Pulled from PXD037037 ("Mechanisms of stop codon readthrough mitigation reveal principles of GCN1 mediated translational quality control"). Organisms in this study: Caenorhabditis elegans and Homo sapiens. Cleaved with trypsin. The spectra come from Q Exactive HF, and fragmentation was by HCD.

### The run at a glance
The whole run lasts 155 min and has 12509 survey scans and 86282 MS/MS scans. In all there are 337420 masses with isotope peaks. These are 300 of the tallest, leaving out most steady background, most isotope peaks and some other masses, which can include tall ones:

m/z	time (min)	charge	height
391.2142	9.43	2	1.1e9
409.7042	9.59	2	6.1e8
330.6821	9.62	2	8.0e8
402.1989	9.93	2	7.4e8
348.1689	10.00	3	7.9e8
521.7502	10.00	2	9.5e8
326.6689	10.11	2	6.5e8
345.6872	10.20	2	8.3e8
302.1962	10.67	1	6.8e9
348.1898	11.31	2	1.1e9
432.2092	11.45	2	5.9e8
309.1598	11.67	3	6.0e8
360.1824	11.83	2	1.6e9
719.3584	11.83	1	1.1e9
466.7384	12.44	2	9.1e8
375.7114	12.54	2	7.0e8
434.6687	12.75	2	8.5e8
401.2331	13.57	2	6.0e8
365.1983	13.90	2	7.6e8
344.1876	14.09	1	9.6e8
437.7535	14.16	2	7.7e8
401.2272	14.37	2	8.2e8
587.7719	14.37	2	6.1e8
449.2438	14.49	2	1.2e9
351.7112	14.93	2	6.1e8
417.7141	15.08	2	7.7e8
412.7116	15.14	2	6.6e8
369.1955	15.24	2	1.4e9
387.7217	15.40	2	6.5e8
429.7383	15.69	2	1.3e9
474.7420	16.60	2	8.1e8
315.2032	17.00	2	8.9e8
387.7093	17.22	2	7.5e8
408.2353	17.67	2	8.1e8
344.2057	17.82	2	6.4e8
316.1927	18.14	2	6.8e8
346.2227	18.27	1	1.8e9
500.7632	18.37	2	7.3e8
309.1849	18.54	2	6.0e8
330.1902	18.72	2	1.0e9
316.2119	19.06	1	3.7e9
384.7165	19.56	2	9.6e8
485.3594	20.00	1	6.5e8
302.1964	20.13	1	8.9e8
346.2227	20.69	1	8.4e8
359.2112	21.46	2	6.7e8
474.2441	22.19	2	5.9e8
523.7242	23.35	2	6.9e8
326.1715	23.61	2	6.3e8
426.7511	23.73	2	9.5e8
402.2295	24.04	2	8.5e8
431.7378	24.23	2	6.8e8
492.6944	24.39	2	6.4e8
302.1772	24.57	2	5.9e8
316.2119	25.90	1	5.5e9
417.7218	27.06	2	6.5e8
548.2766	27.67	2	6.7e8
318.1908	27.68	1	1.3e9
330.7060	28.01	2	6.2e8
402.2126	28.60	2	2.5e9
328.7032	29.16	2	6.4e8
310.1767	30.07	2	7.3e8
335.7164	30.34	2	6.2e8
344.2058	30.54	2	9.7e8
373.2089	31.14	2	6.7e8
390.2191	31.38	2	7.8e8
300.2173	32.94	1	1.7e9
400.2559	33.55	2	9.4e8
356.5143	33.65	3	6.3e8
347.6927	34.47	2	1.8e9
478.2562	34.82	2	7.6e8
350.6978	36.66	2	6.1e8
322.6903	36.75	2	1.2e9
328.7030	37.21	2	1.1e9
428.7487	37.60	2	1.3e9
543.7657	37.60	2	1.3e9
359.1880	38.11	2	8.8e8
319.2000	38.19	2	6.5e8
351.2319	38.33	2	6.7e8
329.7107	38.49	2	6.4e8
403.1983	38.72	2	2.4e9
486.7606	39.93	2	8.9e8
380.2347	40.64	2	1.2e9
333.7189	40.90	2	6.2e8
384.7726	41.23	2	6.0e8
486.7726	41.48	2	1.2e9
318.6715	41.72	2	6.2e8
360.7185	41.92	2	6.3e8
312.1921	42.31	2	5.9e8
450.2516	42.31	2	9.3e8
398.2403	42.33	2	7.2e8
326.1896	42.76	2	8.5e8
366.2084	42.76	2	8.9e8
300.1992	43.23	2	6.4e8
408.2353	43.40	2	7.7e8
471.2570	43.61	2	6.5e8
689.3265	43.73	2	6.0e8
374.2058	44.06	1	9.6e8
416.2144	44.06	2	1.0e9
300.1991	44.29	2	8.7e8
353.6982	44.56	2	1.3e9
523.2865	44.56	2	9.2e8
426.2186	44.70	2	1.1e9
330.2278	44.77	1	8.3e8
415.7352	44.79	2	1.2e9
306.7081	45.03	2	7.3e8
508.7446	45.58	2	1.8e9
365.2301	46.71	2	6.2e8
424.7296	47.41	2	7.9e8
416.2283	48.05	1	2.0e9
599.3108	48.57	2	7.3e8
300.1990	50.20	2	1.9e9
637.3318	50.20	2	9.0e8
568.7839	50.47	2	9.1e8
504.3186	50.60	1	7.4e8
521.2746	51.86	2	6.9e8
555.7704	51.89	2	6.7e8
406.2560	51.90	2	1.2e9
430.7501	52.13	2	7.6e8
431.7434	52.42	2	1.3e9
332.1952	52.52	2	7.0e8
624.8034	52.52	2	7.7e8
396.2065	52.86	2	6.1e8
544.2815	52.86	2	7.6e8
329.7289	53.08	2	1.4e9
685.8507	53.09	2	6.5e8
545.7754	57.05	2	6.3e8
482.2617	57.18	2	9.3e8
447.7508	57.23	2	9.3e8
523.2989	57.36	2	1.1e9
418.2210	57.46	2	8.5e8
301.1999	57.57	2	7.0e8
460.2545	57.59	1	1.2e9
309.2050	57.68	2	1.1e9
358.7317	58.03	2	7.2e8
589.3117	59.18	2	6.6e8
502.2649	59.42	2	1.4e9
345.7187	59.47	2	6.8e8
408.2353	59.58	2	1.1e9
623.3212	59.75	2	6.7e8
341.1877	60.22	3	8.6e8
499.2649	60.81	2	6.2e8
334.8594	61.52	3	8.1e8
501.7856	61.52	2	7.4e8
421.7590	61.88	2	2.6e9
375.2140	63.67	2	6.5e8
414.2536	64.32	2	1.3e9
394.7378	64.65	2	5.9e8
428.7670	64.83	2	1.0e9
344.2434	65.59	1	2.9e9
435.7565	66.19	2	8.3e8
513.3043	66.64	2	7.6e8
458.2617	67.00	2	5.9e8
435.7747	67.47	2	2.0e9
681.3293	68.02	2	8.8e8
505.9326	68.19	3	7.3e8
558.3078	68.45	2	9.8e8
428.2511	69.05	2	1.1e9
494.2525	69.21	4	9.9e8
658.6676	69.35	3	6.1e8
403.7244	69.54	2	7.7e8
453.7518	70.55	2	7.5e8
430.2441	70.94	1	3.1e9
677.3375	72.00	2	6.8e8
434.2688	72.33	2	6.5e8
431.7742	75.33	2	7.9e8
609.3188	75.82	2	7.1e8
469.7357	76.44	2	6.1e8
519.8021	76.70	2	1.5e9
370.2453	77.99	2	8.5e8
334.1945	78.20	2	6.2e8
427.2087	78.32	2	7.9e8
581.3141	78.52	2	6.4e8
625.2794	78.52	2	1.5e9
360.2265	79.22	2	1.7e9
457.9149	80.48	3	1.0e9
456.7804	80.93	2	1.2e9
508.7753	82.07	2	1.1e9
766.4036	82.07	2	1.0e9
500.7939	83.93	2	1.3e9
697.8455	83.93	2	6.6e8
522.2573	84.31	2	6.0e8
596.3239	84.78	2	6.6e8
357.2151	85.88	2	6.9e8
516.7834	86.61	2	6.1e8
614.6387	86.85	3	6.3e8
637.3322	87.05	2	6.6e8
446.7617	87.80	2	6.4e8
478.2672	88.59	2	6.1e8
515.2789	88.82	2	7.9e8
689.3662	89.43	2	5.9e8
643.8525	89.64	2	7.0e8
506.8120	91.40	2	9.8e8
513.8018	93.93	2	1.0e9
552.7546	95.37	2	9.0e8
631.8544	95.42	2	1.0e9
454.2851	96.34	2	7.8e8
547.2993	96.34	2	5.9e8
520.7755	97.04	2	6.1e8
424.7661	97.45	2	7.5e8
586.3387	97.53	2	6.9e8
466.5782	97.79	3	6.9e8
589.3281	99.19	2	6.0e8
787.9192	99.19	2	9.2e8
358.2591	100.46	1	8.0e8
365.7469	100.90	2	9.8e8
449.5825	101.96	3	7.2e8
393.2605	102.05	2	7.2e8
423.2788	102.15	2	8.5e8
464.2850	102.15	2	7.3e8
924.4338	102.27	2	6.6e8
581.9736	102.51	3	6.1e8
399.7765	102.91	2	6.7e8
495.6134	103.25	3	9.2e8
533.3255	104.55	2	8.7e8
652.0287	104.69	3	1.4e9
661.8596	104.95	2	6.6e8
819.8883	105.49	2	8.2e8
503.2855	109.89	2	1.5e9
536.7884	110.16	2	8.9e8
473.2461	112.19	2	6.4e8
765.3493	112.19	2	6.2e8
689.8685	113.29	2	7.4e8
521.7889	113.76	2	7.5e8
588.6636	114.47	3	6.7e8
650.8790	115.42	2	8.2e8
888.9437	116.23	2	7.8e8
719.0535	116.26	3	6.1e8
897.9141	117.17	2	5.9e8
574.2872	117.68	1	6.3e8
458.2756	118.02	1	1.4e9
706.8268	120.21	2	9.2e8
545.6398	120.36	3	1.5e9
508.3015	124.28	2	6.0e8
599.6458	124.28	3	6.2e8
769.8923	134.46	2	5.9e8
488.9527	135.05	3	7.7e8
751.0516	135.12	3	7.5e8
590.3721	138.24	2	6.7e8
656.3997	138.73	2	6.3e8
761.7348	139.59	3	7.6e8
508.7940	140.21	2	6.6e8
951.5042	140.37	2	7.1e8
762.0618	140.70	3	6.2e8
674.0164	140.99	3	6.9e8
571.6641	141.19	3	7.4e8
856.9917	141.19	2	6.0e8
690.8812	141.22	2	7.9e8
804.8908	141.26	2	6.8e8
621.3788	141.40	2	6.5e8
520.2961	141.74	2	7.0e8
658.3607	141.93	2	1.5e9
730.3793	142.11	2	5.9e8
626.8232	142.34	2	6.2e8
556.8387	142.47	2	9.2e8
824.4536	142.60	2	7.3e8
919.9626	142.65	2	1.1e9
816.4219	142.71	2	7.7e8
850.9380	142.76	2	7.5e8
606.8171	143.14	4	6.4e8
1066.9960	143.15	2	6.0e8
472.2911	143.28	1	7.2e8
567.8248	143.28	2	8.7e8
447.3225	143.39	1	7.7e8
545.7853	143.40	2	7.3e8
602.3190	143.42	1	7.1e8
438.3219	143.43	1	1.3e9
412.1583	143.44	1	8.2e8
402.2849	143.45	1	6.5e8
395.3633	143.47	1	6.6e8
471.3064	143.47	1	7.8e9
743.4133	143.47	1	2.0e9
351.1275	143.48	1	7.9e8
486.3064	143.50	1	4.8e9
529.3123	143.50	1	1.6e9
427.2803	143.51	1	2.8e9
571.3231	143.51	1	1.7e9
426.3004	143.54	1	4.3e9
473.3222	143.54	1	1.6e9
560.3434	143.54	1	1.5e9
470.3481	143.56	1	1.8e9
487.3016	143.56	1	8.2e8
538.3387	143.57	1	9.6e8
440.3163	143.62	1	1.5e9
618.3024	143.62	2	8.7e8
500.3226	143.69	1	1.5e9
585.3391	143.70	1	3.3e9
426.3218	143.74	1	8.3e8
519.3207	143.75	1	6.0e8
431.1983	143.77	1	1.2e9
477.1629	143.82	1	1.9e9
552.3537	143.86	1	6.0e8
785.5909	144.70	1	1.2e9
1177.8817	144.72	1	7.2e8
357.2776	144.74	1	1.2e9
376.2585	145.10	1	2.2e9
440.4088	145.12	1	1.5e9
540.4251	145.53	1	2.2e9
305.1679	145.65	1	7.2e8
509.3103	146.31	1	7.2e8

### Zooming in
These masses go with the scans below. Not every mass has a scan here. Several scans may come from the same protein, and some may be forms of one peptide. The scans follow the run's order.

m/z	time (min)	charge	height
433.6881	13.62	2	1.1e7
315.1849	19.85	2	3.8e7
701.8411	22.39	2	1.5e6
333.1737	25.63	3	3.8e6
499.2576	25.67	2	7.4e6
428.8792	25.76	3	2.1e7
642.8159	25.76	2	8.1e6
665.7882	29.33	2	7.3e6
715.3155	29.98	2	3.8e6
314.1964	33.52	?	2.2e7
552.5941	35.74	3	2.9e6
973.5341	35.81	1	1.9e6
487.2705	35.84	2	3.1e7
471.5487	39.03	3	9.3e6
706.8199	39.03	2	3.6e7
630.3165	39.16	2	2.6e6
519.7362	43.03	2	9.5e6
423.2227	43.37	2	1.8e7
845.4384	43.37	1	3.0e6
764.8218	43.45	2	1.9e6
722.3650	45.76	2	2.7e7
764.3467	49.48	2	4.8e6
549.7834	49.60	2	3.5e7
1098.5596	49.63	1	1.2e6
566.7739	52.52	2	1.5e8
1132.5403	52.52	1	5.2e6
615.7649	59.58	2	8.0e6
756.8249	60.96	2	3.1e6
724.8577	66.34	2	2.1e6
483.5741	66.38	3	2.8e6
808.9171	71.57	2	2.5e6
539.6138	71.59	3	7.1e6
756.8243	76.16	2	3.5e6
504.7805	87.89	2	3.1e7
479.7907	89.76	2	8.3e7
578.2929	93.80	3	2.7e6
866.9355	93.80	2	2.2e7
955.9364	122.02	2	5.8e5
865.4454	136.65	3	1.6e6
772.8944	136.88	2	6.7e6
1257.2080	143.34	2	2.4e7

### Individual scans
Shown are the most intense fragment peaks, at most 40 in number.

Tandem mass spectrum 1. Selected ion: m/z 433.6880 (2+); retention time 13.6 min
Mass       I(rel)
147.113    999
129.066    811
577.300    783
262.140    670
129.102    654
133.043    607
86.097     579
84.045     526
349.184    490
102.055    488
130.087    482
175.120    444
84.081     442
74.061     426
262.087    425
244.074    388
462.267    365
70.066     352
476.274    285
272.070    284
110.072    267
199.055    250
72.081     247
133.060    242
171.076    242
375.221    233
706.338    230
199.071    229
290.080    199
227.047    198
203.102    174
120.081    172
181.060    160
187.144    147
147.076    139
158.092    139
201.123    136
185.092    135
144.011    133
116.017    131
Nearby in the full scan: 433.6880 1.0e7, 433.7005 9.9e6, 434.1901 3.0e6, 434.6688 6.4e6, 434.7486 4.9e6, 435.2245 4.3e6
What each peak is:
175.120  y1 +R
349.184  y3 +SS
462.267  y4 +L
577.300  y5 +D
706.338  y6 +E
290.080  b2 +C(cam)E
158.092  y1-NH3
272.070  b2-H2O
133.043  a1
262.087  a2
84.045  E-H2O immonium
86.097  L/I immonium
102.055  E immonium
Rank 1: C(cam)EDLSSR
Certainty: firm

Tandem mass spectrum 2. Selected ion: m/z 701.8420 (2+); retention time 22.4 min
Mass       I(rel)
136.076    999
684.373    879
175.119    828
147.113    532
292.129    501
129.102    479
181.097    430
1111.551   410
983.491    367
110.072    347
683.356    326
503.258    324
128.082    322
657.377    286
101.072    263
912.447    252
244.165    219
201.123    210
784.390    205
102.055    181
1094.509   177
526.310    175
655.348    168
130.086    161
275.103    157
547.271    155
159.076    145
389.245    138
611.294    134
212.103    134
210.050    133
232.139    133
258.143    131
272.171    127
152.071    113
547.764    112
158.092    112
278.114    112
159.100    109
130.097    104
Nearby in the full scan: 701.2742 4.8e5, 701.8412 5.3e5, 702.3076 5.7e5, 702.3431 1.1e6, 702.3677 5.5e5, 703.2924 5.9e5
What each peak is:
175.119  y1 +R
389.245  y3 +TL
526.310  y4 +H
655.348  y5 +E
784.390  y6 +E
912.447  y7 +Q
983.491  y8 +A
1111.551  y9 +Q
292.129  b2 +YQ
158.092  y1-NH3
1094.509  y9-NH3
547.271  y9-H2O²⁺
547.764  y9-NH3²⁺
611.294  y10-H2O²⁺
275.103  b2-NH3
101.072  Q immonium
102.055  E immonium
110.072  H immonium
136.076  Y immonium
Rank 1: YQQAQEEHTLR
Certainty: firm

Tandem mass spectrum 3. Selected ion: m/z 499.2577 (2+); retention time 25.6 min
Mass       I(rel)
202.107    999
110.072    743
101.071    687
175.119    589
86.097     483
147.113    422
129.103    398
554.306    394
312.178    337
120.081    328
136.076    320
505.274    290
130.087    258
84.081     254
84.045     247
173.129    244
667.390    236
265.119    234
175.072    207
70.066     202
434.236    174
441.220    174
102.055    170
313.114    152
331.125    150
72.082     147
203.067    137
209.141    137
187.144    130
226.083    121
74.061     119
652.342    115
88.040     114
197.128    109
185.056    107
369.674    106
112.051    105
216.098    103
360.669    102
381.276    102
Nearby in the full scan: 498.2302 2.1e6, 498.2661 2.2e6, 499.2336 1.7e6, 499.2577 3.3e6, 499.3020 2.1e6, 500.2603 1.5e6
What each peak is:
175.119  y1 +R
312.178  y2 +H
441.220  y3 +E
554.306  y4 +L
667.390  y5 +I
203.067  b2 +DS
331.125  b3 +Q
185.056  b2-H2O
313.114  b3-H2O
88.040  a1
175.072  a2
84.045  E-H2O immonium
86.097  L/I immonium
101.071  Q immonium
102.055  E immonium
110.072  H immonium
Rank 1: DSQILEHR
Certainty: firm

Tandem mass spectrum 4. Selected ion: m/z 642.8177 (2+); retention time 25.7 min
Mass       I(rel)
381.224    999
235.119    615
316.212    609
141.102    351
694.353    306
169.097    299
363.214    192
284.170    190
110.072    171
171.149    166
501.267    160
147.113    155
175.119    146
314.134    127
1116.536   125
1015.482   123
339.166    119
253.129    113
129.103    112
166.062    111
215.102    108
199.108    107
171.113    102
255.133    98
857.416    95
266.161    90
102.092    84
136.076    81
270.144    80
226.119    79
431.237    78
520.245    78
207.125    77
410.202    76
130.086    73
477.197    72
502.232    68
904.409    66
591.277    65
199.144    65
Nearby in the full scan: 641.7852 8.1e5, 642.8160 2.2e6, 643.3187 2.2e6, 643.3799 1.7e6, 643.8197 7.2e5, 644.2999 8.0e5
What each peak is:
147.113  y1 +K
284.170  y2 +H
381.224  y3 +P
694.353  y6 +PTD
857.416  y7 +Y
1015.482  y9 +GT
1116.536  y10 +T
169.097  b2 +AP
270.144  b3 +T
591.277  b6 +GTY
904.409  b9 +PTD
129.103  y1-H2O
130.086  y1-NH3
266.161  y2-H2O
363.214  y3-H2O
339.166  y6-NH3²⁺
410.202  b5-H2O
141.102  a2
171.113  int. PT-CO
199.108  int. PT
207.125  int. PH-CO
235.119  int. PH
314.134  int. PTD
477.197  int. YPTD
110.072  H immonium
136.076  Y immonium
Rank 1: APTGTYPTDPHK
Certainty: firm

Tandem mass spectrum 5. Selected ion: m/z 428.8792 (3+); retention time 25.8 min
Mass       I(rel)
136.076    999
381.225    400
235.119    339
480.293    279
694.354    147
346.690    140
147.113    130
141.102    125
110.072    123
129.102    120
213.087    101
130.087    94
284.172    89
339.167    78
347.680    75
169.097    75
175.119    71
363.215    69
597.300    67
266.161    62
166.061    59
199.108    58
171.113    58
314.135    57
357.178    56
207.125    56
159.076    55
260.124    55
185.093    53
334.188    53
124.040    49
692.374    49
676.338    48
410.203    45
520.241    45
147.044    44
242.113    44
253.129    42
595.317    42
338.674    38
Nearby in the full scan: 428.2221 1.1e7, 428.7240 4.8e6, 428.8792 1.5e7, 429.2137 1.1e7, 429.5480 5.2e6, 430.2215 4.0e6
Same neutral mass as scan 4, in a different charge state and at about the same time. Shared peaks include scan 4's b2, y1, y2, y3 and y6.
What each peak is:
147.113  y1 +K
284.172  y2 +H
381.225  y3 +P
597.300  y5 +TD
694.354  y6 +P
347.680  y6²⁺
169.097  b2 +AP
129.102  y1-H2O
130.087  y1-NH3
266.161  y2-H2O
363.215  y3-H2O
676.338  y6-H2O
338.674  y6-H2O²⁺
339.167  y6-NH3²⁺
410.203  b5-H2O
141.102  a2
159.076  int. TG
171.113  int. PT-CO
185.093  int. DP-CO
199.108  int. PT
207.125  int. PH-CO
213.087  int. DP
235.119  int. PH
242.113  int. TGT-H2O
260.124  int. TGT
314.135  int. PTD
357.178  int. PTGT
520.241  int. PTGTY
110.072  H immonium
136.076  Y immonium
Rank 1: APTGTYPTDPHK
Certainty: firm

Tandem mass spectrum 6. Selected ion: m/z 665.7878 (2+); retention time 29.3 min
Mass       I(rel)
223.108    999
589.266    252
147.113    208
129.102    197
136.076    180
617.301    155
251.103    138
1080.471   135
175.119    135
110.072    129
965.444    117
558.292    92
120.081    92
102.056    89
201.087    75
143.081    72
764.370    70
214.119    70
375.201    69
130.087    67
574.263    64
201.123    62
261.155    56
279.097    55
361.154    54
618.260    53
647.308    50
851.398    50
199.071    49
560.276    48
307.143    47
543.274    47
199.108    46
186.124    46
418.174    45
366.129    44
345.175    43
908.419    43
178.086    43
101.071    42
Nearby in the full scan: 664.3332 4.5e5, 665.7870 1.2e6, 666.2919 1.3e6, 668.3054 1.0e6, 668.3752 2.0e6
What each peak is:
147.113  y1 +K
261.155  y2 +N
375.201  y3 +N
560.276  y5 +GQ
617.301  y6 +G
764.370  y7 +F
851.398  y8 +S
908.419  y9 +G
965.444  y10 +G
1080.471  y11 +D
251.103  b2 +SY
366.129  b3 +D
129.102  y1-H2O
130.087  y1-NH3
223.108  a2
279.097  int. YD
101.071  Q immonium
120.081  F immonium
136.076  Y immonium
Rank 1: SYDGGSFGGQNNK
Certainty: firm

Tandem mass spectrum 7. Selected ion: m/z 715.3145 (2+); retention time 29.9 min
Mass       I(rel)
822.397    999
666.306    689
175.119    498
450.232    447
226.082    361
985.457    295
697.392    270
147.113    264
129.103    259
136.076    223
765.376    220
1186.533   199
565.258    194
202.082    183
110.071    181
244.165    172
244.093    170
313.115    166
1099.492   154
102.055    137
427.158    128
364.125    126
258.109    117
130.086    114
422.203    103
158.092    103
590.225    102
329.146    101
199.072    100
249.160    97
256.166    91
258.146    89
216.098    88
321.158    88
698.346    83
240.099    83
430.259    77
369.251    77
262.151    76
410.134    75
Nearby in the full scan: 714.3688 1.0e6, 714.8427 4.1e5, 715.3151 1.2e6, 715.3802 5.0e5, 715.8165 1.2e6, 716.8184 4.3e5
What each peak is:
175.119  y1 +R
262.151  y2 +S
450.232  y4 +ST
565.258  y5 +D
666.306  y6 +T
765.376  y7 +V
822.397  y8 +G
985.457  y9 +Y
1186.533  y11 +SN
244.093  b2 +EN
158.092  y1-NH3
226.082  b2-H2O
313.115  b3-H2O
427.158  b4-H2O
590.225  b5-H2O
102.055  a1
216.098  a2
202.082  int. NS
258.146  int. GVT
136.076  Y immonium
Rank 1: ENSNYGVTDSTSR
Certainty: firm

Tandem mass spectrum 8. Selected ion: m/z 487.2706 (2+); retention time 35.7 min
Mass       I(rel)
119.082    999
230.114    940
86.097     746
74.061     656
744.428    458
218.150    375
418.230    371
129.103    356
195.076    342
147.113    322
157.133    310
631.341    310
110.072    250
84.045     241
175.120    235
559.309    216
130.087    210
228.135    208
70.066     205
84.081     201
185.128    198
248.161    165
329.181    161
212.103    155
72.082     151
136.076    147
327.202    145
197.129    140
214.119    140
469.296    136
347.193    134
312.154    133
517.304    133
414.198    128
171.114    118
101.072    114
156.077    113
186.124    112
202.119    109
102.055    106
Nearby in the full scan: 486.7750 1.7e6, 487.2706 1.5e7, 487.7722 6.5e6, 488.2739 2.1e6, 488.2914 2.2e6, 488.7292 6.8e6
What each peak is:
147.113  y1 +K
218.150  y2 +A
347.193  y3 +E
418.230  y4 +A
517.304  y5 +V
631.341  y6 +N
744.428  y7 +I
230.114  b2 +TQ
129.103  y1-H2O
130.087  y1-NH3
329.181  y3-H2O
212.103  b2-H2O
74.061  a1
202.119  a2
171.114  int. VA
186.124  int. NV-CO
214.119  int. NV
228.135  int. IN
327.202  int. INV
414.198  int. NVAE
72.082  V immonium
84.045  E-H2O immonium
84.081  K-NH3 immonium
86.097  L/I immonium
101.072  Q immonium
102.055  E immonium
Rank 1: TQINVAEAK
Certainty: firm

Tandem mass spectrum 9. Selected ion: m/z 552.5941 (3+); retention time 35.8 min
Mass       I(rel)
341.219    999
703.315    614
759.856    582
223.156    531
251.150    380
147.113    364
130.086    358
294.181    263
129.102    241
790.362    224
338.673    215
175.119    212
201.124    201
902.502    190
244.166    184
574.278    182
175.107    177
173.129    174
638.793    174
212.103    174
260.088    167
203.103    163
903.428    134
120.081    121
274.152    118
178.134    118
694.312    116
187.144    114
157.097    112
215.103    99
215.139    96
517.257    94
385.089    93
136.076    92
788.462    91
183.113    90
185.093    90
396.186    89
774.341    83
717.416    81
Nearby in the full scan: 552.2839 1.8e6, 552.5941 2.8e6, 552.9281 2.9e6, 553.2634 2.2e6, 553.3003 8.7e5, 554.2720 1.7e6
What each peak is:
175.119  y1 +R
274.152  y4²⁺ +ERS
338.673  y5²⁺ +E
396.186  y6²⁺ +D
638.793  y10²⁺
703.315  y11²⁺ +E
759.856  y12²⁺ +L
251.150  b2 +HL
774.341  y6-NH3
694.312  y11-H2O²⁺
223.156  a2
Rank 1: HLEENLEDEERSR
Certainty: firm

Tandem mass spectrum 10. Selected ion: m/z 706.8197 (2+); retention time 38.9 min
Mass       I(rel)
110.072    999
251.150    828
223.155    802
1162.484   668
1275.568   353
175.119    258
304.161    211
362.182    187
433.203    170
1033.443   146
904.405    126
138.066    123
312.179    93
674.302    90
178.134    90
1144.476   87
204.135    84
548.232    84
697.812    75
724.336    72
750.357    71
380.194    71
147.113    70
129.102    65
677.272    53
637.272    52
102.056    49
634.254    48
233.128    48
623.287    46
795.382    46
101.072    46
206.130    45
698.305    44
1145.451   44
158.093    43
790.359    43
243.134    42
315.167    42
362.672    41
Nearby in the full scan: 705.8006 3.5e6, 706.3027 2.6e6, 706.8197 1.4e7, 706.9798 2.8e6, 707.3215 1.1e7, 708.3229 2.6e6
What each peak is:
175.119  y1 +R
304.161  y2 +E
433.203  y3 +E
548.232  y4 +D
677.272  y5 +E
790.359  y6 +L
904.405  y7 +N
1033.443  y8 +E
1162.484  y9 +E
1275.568  y10 +L
251.150  b2 +HL
380.194  b3 +E
623.287  b5 +EN
158.093  y1-NH3
1144.476  y9-H2O
1145.451  y9-NH3
362.182  b3-H2O
223.155  a2
697.812  precursor-H2O²⁺
698.305  precursor-NH3²⁺
243.134  int. LE
102.056  E immonium
110.072  H immonium
Rank 1: HLEENLEDEER
Certainty: firm

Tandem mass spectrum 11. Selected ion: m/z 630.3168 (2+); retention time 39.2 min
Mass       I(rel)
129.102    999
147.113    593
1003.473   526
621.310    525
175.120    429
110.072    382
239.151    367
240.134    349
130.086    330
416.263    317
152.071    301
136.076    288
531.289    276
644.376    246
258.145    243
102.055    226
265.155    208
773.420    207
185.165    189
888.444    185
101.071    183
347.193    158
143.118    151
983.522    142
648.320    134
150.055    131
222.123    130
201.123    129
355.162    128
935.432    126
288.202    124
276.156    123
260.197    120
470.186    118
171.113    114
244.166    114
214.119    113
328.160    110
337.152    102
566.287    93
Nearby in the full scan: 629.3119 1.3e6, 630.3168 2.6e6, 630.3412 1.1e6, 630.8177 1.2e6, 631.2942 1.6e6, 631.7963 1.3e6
What each peak is:
175.120  y1 +R
288.202  y2 +L
416.263  y3 +Q
531.289  y4 +D
644.376  y5 +I
773.420  y6 +E
888.444  y7 +D
1003.473  y8 +D
566.287  y9²⁺ +K
239.151  b2-H2O
240.134  b2-NH3
355.162  b3-NH3
470.186  b4-NH3
101.071  a1
621.310  precursor-H2O²⁺
102.055  E immonium
Rank 1: QKDDEIDQLR
Certainty: firm

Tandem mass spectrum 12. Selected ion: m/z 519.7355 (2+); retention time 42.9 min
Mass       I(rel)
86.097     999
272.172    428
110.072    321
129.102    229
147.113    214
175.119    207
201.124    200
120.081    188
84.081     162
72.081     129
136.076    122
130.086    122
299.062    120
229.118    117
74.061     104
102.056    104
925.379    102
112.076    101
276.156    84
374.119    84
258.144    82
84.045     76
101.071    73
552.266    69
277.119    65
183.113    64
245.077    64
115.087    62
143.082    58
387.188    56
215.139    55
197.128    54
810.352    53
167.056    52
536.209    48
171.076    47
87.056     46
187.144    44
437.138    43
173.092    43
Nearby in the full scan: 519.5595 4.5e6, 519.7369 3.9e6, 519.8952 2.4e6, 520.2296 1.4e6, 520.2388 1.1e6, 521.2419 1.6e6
What each peak is:
147.113  y1 +K
276.156  y2 +E
552.266  y4 +FE
810.352  y6 +EE
925.379  y7 +D
229.118  b2 +ID
129.102  y1-H2O
130.086  y1-NH3
258.144  y2-H2O
387.188  y3-H2O
201.124  a2
245.077  int. DE
277.119  int. EF
374.119  int. DEE
84.045  E-H2O immonium
84.081  K-NH3 immonium
86.097  L/I immonium
102.056  E immonium
120.081  F immonium
Rank 1: IDEEFEEK
Certainty: firm

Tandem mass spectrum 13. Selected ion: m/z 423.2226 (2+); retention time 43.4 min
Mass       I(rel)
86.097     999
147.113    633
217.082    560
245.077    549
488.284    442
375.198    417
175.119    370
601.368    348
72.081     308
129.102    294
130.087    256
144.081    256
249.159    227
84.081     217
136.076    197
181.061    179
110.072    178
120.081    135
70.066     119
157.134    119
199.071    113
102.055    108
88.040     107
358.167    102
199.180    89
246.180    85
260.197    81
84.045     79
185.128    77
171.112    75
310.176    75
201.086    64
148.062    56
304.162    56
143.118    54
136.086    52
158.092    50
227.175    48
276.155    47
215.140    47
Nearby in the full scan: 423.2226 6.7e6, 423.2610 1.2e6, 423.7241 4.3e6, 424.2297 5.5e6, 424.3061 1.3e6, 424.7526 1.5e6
What each peak is:
175.119  y1 +R
304.162  y2 +E
375.198  y3 +A
488.284  y4 +I
601.368  y5 +L
245.077  b2 +DE
158.092  y1-NH3
88.040  a1
217.082  a2
157.134  int. IA-CO
185.128  int. IA
199.180  int. LI-CO
201.086  int. AE
227.175  int. LI
84.045  E-H2O immonium
86.097  L/I immonium
102.055  E immonium
Rank 1: DELIAER
Certainty: good

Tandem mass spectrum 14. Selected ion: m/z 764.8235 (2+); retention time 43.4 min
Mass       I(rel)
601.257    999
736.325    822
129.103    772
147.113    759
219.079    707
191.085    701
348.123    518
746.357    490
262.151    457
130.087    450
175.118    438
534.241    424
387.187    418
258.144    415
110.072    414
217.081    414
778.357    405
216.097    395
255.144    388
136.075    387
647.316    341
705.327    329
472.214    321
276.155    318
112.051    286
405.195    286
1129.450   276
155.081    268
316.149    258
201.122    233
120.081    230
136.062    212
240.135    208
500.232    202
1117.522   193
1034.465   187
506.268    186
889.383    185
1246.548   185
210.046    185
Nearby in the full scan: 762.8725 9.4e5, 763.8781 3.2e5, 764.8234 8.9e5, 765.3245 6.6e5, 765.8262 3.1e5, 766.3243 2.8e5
What each peak is:
147.113  y1 +K
276.155  y2 +E
405.195  y3 +E
534.241  y4 +E
647.316  y5 +L
778.357  y6 +M
1034.465  y8 +QQ
219.079  b2 +M(ox)A
348.123  b3 +E
129.103  y1-H2O
130.087  y1-NH3
258.144  y2-H2O
387.187  y3-H2O
889.383  y7-NH3
1117.522  y9-CH4SO
155.081  b2-CH4SO
191.085  a2
Rank 1: M(ox)AEM(ox)QQMLEEEK
Certainty: firm

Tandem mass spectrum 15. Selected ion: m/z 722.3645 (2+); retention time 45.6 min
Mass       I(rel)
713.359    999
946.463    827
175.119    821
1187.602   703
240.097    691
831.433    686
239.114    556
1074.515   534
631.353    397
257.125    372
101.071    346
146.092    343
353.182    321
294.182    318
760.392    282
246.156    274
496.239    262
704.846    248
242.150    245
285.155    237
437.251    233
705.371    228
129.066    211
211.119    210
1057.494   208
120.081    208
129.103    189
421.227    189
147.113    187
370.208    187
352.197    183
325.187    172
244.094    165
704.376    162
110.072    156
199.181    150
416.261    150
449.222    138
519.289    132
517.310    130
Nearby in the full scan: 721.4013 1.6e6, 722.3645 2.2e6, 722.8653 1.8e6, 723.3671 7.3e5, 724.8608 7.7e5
What each peak is:
175.119  y1 +R
246.156  y2 +A
416.261  y4 +AV
517.310  y5 +T
631.353  y6 +N
760.392  y7 +E
831.433  y8 +A
946.463  y9 +D
1074.515  y10 +Q
1187.602  y11 +L
257.125  b2 +QQ
370.208  b3 +L
1057.494  y10-NH3
239.114  b2-H2O
240.097  b2-NH3
352.197  b3-H2O
353.182  b3-NH3
101.071  a1
713.359  precursor-H2O²⁺
242.150  int. QL
244.094  int. QD
Rank 1: QQLQDAENTAVAR
Certainty: firm

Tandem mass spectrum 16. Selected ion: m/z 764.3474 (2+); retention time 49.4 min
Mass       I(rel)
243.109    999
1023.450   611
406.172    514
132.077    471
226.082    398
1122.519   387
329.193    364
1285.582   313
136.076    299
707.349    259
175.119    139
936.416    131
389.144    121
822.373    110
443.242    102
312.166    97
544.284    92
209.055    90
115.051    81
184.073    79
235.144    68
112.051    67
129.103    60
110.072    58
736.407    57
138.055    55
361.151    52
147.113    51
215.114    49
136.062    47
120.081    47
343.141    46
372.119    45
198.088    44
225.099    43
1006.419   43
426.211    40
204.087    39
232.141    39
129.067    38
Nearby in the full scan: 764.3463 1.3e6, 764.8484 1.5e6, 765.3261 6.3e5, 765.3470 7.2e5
What each peak is:
175.119  y1 +R
232.141  y2 +G
329.193  y3 +P
544.284  y5 +TN
707.349  y6 +Y
822.373  y7 +D
936.416  y8 +N
1023.450  y9 +S
1122.519  y10 +V
1285.582  y11 +Y
243.109  b2 +NQ
406.172  b3 +Y
312.166  y3-NH3
426.211  y4-NH3
1006.419  y9-NH3
225.099  b2-H2O
226.082  b2-NH3
389.144  b3-NH3
215.114  a2
136.076  Y immonium
Rank 1: NQYVSNDYTNPGR
Certainty: firm

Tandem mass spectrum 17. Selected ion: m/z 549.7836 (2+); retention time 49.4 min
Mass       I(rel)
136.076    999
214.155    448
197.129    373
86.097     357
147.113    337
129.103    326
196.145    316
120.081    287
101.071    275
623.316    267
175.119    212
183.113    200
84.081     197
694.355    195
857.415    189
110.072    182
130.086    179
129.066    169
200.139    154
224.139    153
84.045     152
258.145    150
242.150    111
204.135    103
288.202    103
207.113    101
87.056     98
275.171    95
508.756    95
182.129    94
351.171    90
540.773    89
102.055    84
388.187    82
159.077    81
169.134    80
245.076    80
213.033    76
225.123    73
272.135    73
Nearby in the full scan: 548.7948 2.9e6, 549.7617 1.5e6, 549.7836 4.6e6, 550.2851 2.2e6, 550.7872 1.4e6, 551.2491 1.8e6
What each peak is:
147.113  y1 +K
275.171  y2 +Q
623.316  y6
694.355  y7 +A
857.415  y8 +Y
242.150  b2 +QI
129.103  y1-H2O
130.086  y1-NH3
258.145  y2-NH3
224.139  b2-H2O
225.123  b2-NH3
388.187  b3-NH3
101.071  a1
214.155  a2
540.773  precursor-H2O²⁺
129.066  int. AG
84.045  Q-NH3 immonium
84.081  K-NH3 immonium
86.097  L/I immonium
120.081  F immonium
136.076  Y immonium
Rank 1: QIYAGSGFQK
Certainty: firm

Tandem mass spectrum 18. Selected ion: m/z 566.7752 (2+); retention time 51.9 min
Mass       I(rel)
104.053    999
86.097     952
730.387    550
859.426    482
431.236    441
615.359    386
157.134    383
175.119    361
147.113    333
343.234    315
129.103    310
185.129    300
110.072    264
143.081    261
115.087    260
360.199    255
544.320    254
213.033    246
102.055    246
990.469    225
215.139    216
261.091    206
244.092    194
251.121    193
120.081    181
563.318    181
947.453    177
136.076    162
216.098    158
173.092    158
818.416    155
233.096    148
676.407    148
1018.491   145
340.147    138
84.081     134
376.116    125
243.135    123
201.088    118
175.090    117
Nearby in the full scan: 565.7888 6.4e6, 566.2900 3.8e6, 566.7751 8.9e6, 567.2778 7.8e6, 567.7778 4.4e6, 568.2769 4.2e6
What each peak is:
175.119  y1 +R
360.199  y3 +GQ
431.236  y4 +A
544.320  y5 +L
615.359  y6 +A
730.387  y7 +D
859.426  y8 +E
990.469  y9 +M
143.081  b2 +AA
115.087  a2
157.134  int. AL-CO
185.129  int. AL
233.096  int. ME-CO
261.091  int. ME
376.116  int. MED
86.097  L/I immonium
102.055  E immonium
104.053  M immonium
Rank 1: AAMEDALAGQR
Certainty: firm

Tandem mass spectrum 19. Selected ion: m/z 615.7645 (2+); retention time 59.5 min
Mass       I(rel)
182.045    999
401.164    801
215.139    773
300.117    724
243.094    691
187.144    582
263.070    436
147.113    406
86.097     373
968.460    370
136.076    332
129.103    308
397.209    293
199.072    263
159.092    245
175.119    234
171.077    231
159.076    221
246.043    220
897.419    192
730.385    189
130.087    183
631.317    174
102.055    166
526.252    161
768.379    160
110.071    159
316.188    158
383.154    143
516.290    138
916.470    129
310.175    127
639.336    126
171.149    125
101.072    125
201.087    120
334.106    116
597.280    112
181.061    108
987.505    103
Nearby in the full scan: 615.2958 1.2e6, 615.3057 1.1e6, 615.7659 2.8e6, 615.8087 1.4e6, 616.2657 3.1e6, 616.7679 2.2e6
What each peak is:
147.113  y1 +K
310.175  y2 +Y
397.209  y3 +S
526.252  y4 +E
639.336  y5 +L
768.379  y6 +E
897.419  y7 +E
968.460  y8 +A
263.070  b2 +DM(ox)
334.106  b3 +A
129.103  y1-H2O
130.087  y1-NH3
199.072  b2-CH4SO
86.097  L/I immonium
102.055  E immonium
136.076  Y immonium
Rank 1: DM(ox)AEELESYK
Certainty: firm

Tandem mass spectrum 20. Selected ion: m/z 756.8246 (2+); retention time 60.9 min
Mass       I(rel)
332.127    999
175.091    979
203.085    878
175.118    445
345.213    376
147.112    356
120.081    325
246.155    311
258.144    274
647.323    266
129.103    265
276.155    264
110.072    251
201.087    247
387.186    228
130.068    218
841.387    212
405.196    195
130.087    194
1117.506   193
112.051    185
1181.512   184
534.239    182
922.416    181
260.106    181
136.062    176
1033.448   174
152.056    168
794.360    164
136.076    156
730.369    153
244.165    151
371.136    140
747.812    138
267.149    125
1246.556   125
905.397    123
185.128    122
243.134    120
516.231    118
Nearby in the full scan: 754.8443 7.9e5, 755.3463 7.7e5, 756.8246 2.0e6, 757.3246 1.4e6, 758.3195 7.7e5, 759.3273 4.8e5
Relative to scan 14, the neutral mass is about 16.00 Da lighter. Shared peaks include scan 14's y1, y2, y3, y4 and y5. Moved by the same mass: scan 14's b2 to 203.085, b3 to 332.127.
What each peak is:
147.112  y1 +K
276.155  y2 +E
405.196  y3 +E
534.239  y4 +E
647.323  y5 +L
794.360  y6 +M(ox)
922.416  y7 +Q
1181.512  y9 +MQ
203.085  b2 +MA
332.127  b3 +E
129.103  y1-H2O
130.087  y1-NH3
258.144  y2-H2O
387.186  y3-H2O
516.231  y4-H2O
905.397  y7-NH3
1033.448  y8-NH3
1246.556  y10-CH4SO
175.091  a2
747.812  precursor-H2O²⁺
201.087  int. AE
243.134  int. LE
260.106  int. MQ
Rank 1: MAEMQQM(ox)LEEEK
Certainty: firm

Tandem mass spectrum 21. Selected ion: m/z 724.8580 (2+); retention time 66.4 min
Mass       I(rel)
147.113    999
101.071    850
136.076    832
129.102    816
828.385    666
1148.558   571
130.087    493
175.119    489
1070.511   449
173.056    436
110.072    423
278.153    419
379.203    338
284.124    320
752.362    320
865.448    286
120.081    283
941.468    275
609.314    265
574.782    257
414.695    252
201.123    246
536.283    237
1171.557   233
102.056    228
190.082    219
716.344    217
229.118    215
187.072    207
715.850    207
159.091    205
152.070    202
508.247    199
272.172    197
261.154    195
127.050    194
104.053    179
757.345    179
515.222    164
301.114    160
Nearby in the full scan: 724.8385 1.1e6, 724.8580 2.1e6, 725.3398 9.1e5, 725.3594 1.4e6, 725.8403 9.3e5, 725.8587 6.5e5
What each peak is:
147.113  y1 +K
278.153  y2 +M
379.203  y3 +T
508.247  y4 +E
515.222  b4
757.345  b6 +EL
828.385  b7 +A
414.695  b7²⁺
941.468  b8 +I
1070.511  b9 +E
1171.557  b10 +T
129.102  y1-H2O
130.087  y1-NH3
715.850  precursor-H2O²⁺
716.344  precursor-NH3²⁺
102.056  E immonium
104.053  M immonium
Rank 1: NREDELAIETMK
Certainty: firm
Apparently also in the isolation window: GDQPGELSEFQNK, charge 2, m/z 724.84; its peaks: b2 173.056, y2 261.154, b3 301.114, y4 536.283, y6 752.362, y10 1148.558

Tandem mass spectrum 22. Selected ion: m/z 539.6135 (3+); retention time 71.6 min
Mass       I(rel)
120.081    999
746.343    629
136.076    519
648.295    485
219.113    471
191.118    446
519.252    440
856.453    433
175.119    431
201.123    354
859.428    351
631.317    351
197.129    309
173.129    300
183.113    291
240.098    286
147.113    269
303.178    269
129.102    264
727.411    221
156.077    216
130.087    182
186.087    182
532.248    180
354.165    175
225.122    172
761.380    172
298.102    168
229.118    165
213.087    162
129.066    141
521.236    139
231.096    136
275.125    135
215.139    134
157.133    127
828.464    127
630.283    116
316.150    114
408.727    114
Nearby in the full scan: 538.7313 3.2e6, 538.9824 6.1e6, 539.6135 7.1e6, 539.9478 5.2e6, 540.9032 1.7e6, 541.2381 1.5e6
What each peak is:
175.119  y1 +R
303.178  y2 +Q
519.252  y4 +SE
648.295  y5 +E
761.380  y6 +L
727.411  b6
856.453  b7 +E
630.283  y5-H2O
828.464  a7
Rank 1: IRNLTEELESEQR
Certainty: firm

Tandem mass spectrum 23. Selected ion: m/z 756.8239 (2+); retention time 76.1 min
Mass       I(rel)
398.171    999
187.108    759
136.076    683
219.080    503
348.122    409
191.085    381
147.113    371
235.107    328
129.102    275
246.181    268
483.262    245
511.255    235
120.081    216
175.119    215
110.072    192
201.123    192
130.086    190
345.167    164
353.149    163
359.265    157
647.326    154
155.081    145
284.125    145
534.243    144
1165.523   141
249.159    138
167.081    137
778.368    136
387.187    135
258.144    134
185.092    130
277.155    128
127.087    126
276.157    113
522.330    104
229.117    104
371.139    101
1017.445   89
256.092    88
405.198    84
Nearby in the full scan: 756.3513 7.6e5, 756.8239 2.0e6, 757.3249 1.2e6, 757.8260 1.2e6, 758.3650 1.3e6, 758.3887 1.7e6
Same precursor as scan 20, but 15 min later. A modification may sit on another residue here, which would move the fragments between the two sites. The peaks in common include that scan's y1, y2, y3, y4 and y5.
What each peak is:
147.113  y1 +K
276.157  y2 +E
405.198  y3 +E
534.243  y4 +E
647.326  y5 +L
778.368  y6 +M
1165.523  y9 +MQQ
219.080  b2 +M(ox)A
348.122  b3 +E
129.102  y1-H2O
130.086  y1-NH3
258.144  y2-H2O
387.187  y3-H2O
1017.445  y8-NH3
155.081  b2-CH4SO
284.125  b3-CH4SO
191.085  a2
Rank 1: M(ox)AEMQQMLEEEK
Certainty: firm

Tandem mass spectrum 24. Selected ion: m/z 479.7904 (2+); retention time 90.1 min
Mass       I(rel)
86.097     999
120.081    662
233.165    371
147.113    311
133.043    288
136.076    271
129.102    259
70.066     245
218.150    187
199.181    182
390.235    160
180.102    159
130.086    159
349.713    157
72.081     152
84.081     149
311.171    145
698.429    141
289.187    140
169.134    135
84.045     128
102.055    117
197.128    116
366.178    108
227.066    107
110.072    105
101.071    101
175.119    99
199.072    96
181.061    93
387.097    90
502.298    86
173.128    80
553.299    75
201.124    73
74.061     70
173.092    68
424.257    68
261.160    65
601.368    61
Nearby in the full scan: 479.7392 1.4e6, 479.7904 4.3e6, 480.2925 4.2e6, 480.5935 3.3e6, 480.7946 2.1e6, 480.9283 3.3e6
What each peak is:
147.113  y1 +K
502.298  y4 +NLQ
601.368  y5 +V
349.713  y6²⁺ +P
261.160  b2 +FL
129.102  y1-H2O
130.086  y1-NH3
233.165  a2
169.134  int. PV-CO
197.128  int. PV
311.171  int. PVN
424.257  int. LPVN
70.066  P immonium
72.081  V immonium
84.045  Q-NH3 immonium
84.081  K-NH3 immonium
86.097  L/I immonium
101.071  Q immonium
120.081  F immonium
Rank 1: FLPVNLQK
Certainty: fair

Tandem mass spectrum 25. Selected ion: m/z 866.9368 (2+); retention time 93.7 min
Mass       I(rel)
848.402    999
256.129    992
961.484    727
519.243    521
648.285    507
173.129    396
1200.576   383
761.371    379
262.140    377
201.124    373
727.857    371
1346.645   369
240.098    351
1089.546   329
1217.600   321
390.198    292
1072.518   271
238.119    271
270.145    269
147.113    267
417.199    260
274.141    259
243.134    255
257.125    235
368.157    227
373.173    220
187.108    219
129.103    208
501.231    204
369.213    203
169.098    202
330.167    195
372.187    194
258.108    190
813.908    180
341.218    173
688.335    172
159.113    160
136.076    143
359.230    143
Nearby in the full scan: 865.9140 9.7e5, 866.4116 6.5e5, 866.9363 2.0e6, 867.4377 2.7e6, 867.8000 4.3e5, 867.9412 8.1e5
What each peak is:
147.113  y1 +K
262.140  y2 +D
390.198  y3 +Q
519.243  y4 +E
648.285  y5 +E
761.371  y6 +L
848.402  y7 +S
961.484  y8 +L
1089.546  y9 +Q
1217.600  y10 +Q
1346.645  y11 +E
187.108  b2 +VS
274.141  b3 +S
129.103  y1-H2O
372.187  y3-H2O
373.173  y3-NH3
501.231  y4-H2O
1072.518  y9-NH3
1200.576  y10-NH3
169.098  b2-H2O
256.129  b3-H2O
369.213  b4-H2O
159.113  a2
173.129  int. SL-CO
201.124  int. SL
240.098  int. EQ-H2O
243.134  int. LE
257.125  int. QQ
258.108  int. EQ
330.167  int. SLE
417.199  int. SSLE
Rank 1: VSSLEQQLSLEEQDK
Certainty: firm

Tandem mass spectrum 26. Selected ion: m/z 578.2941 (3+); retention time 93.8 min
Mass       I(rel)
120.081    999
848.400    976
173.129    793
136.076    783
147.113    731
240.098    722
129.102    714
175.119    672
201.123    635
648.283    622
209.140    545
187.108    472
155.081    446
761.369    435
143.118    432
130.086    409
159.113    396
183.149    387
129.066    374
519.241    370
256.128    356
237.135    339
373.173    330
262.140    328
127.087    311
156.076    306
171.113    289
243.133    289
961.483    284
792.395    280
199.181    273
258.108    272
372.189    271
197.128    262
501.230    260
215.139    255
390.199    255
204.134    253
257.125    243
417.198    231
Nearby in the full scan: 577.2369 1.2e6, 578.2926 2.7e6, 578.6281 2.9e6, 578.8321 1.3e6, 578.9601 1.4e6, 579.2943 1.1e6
The same neutral mass as scan 25, in a different charge state and at about the same time. Recurring here: that scan's y1, y2, y3, y4, y5, y6, y7 and y8.
What each peak is:
147.113  y1 +K
262.140  y2 +D
390.199  y3 +Q
519.241  y4 +E
648.283  y5 +E
761.369  y6 +L
848.400  y7 +S
961.483  y8 +L
187.108  b2 +VS
129.102  y1-H2O
130.086  y1-NH3
372.189  y3-H2O
373.173  y3-NH3
501.230  y4-H2O
256.128  b3-H2O
159.113  a2
417.198  int. SSLE
Rank 1: VSSLEQQLSLEEQDK
Certainty: firm

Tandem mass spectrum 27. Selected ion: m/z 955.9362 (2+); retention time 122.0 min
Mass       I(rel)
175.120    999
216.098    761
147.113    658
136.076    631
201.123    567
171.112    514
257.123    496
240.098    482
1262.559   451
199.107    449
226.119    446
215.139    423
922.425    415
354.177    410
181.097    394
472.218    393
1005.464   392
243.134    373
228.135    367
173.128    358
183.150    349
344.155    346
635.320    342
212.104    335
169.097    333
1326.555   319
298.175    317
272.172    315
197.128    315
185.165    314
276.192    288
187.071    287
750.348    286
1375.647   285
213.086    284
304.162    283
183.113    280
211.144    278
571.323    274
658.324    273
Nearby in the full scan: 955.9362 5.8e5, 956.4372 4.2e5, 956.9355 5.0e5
What each peak is:
175.120  y1 +R
304.162  y2 +E
635.320  y5 +LAM(ox)
750.348  y6 +D
922.425  y8 +TA
1326.555  y11 +EQM(ox)
216.098  b2 +SQ
344.155  b3 +Q
472.218  b4 +Q
571.323  y5-CH4SO
1005.464  y9-CH4SO
1375.647  y12-CH4SO
Rank 1: SQQQLEQM(ox)TADLAM(ox)ER
Certainty: firm

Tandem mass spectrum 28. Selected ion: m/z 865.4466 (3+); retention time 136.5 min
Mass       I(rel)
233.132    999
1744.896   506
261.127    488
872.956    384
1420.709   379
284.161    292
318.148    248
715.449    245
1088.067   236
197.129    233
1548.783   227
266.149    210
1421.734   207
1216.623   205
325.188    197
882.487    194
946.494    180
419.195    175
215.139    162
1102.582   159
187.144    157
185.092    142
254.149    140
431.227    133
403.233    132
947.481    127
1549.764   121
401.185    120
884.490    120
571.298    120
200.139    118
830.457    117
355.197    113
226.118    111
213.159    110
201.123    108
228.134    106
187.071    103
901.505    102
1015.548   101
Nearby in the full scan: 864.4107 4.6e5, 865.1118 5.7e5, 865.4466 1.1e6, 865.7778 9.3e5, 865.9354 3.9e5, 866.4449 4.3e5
What each peak is: nothing assigned
Rank 1: no peptide assigned

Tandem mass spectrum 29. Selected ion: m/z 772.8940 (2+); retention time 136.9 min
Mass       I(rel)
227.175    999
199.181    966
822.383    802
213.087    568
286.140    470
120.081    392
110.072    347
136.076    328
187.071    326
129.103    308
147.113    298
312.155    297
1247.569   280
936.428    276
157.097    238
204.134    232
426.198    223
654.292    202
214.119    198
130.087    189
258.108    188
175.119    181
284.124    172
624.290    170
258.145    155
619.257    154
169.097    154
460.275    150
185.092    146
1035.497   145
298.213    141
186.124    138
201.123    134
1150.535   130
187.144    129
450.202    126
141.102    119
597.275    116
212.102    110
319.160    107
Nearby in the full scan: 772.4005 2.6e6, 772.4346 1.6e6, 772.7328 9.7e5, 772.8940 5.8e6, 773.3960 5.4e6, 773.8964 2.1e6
What each peak is:
147.113  y1 +K
204.134  y2 +G
319.160  y3 +D
450.202  y4 +M
597.275  y5 +F
654.292  y6 +G
822.383  y8 +PA
936.428  y9 +N
1035.497  y10 +V
1247.569  y12 +PD
624.290  y12²⁺
227.175  b2 +LL
298.213  b3 +A
129.103  y1-H2O
130.087  y1-NH3
186.124  y2-H2O
199.181  a2
141.102  int. AP-CO
169.097  int. AP
185.092  int. PD-CO
212.102  int. NP
213.087  int. PD
214.119  int. VN
284.124  int. APD
312.155  int. PDV
426.198  int. PDVN
619.257  int. PAGFMD
120.081  F immonium
Rank 1: LLAPDVNPAGFMDGK
Certainty: firm

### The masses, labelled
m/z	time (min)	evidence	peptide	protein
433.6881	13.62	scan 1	C(cam)EDLSSR	nmy-2
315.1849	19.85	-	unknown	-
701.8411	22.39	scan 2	YQQAQEEHTLR	pals-33
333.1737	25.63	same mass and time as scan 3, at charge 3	DSQILEHR	pals-33
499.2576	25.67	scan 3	DSQILEHR	pals-33
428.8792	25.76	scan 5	APTGTYPTDPHK	pho-14
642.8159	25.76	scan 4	APTGTYPTDPHK	pho-14
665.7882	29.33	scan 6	SYDGGSFGGQNNK	garr-1
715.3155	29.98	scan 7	ENSNYGVTDSTSR	pals-33
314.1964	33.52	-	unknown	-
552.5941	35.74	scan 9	HLEENLEDEERSR	nmy-2
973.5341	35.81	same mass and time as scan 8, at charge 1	TQINVAEAK	nmy-2
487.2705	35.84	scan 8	TQINVAEAK	nmy-2
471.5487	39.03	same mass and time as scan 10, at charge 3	HLEENLEDEER	nmy-2
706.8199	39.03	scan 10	HLEENLEDEER	nmy-2
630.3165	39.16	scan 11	QKDDEIDQLR	nmy-2
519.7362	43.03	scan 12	IDEEFEEK	pals-33
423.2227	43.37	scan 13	DELIAER	nmy-2
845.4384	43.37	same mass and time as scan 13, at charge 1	DELIAER	nmy-2
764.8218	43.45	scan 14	M(ox)AEM(ox)QQMLEEEK	nmy-2
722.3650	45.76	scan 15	QQLQDAENTAVAR	nmy-2
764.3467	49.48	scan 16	NQYVSNDYTNPGR	pals-33
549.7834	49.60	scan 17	QIYAGSGFQK	pho-14
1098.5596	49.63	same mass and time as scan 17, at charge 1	QIYAGSGFQK	pho-14
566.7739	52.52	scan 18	AAMEDALAGQR	nmy-2
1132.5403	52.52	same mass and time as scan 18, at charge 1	AAMEDALAGQR	nmy-2
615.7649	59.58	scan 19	DM(ox)AEELESYK	nmy-2
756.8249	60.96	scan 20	MAEMQQM(ox)LEEEK	nmy-2
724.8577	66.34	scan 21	NREDELAIETMK	pals-33
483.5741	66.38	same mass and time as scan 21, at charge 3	NREDELAIETMK	pals-33
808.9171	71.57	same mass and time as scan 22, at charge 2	IRNLTEELESEQR	nmy-2
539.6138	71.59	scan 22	IRNLTEELESEQR	nmy-2
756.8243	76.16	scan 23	M(ox)AEMQQMLEEEK	nmy-2
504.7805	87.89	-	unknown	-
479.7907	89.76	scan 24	FLPVNLQK (uncertain)	pho-14, if the peptide is right
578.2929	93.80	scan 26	VSSLEQQLSLEEQDK	nmy-2
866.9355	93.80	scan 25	VSSLEQQLSLEEQDK	nmy-2
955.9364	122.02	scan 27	SQQQLEQM(ox)TADLAM(ox)ER	nmy-2
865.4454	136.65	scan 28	unknown	-
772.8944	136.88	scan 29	LLAPDVNPAGFMDGK	nmy-2
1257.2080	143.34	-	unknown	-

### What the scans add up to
- Scans 1, 8, 9, 10, 11, 13, 14, 15, 18, 19, 20, 22, 23, 25, 26, 27 and 29: 14 peptides of Non-muscle myosin heavy chain II (nmy-2, Q22869). These scans cover residues 6-15, 740-754, 861-867, 964-976, 1018-1024, 1153-1162, 1606-1618, 1674-1684, 1769-1784, 1806-1818, 1821-1844 and 1858-1869 of its 2003 residues.
- Scans 2, 3, 7, 12, 16 and 21: 6 peptides of Protein containing ALS2cr12 (ALS2CR12) signature (pals-33, O01622). These scans cover residues 21-33, 63-75, 190-201, 248-258, 262-269 and 321-328 of its 436 residues.
- Scans 4, 5 and 17: 2 peptides of Histidine acid phosphatase (pho-14, O17373). These scans cover residues 66-77 and 198-207 of its 440 residues. Scan 24 may belong here too.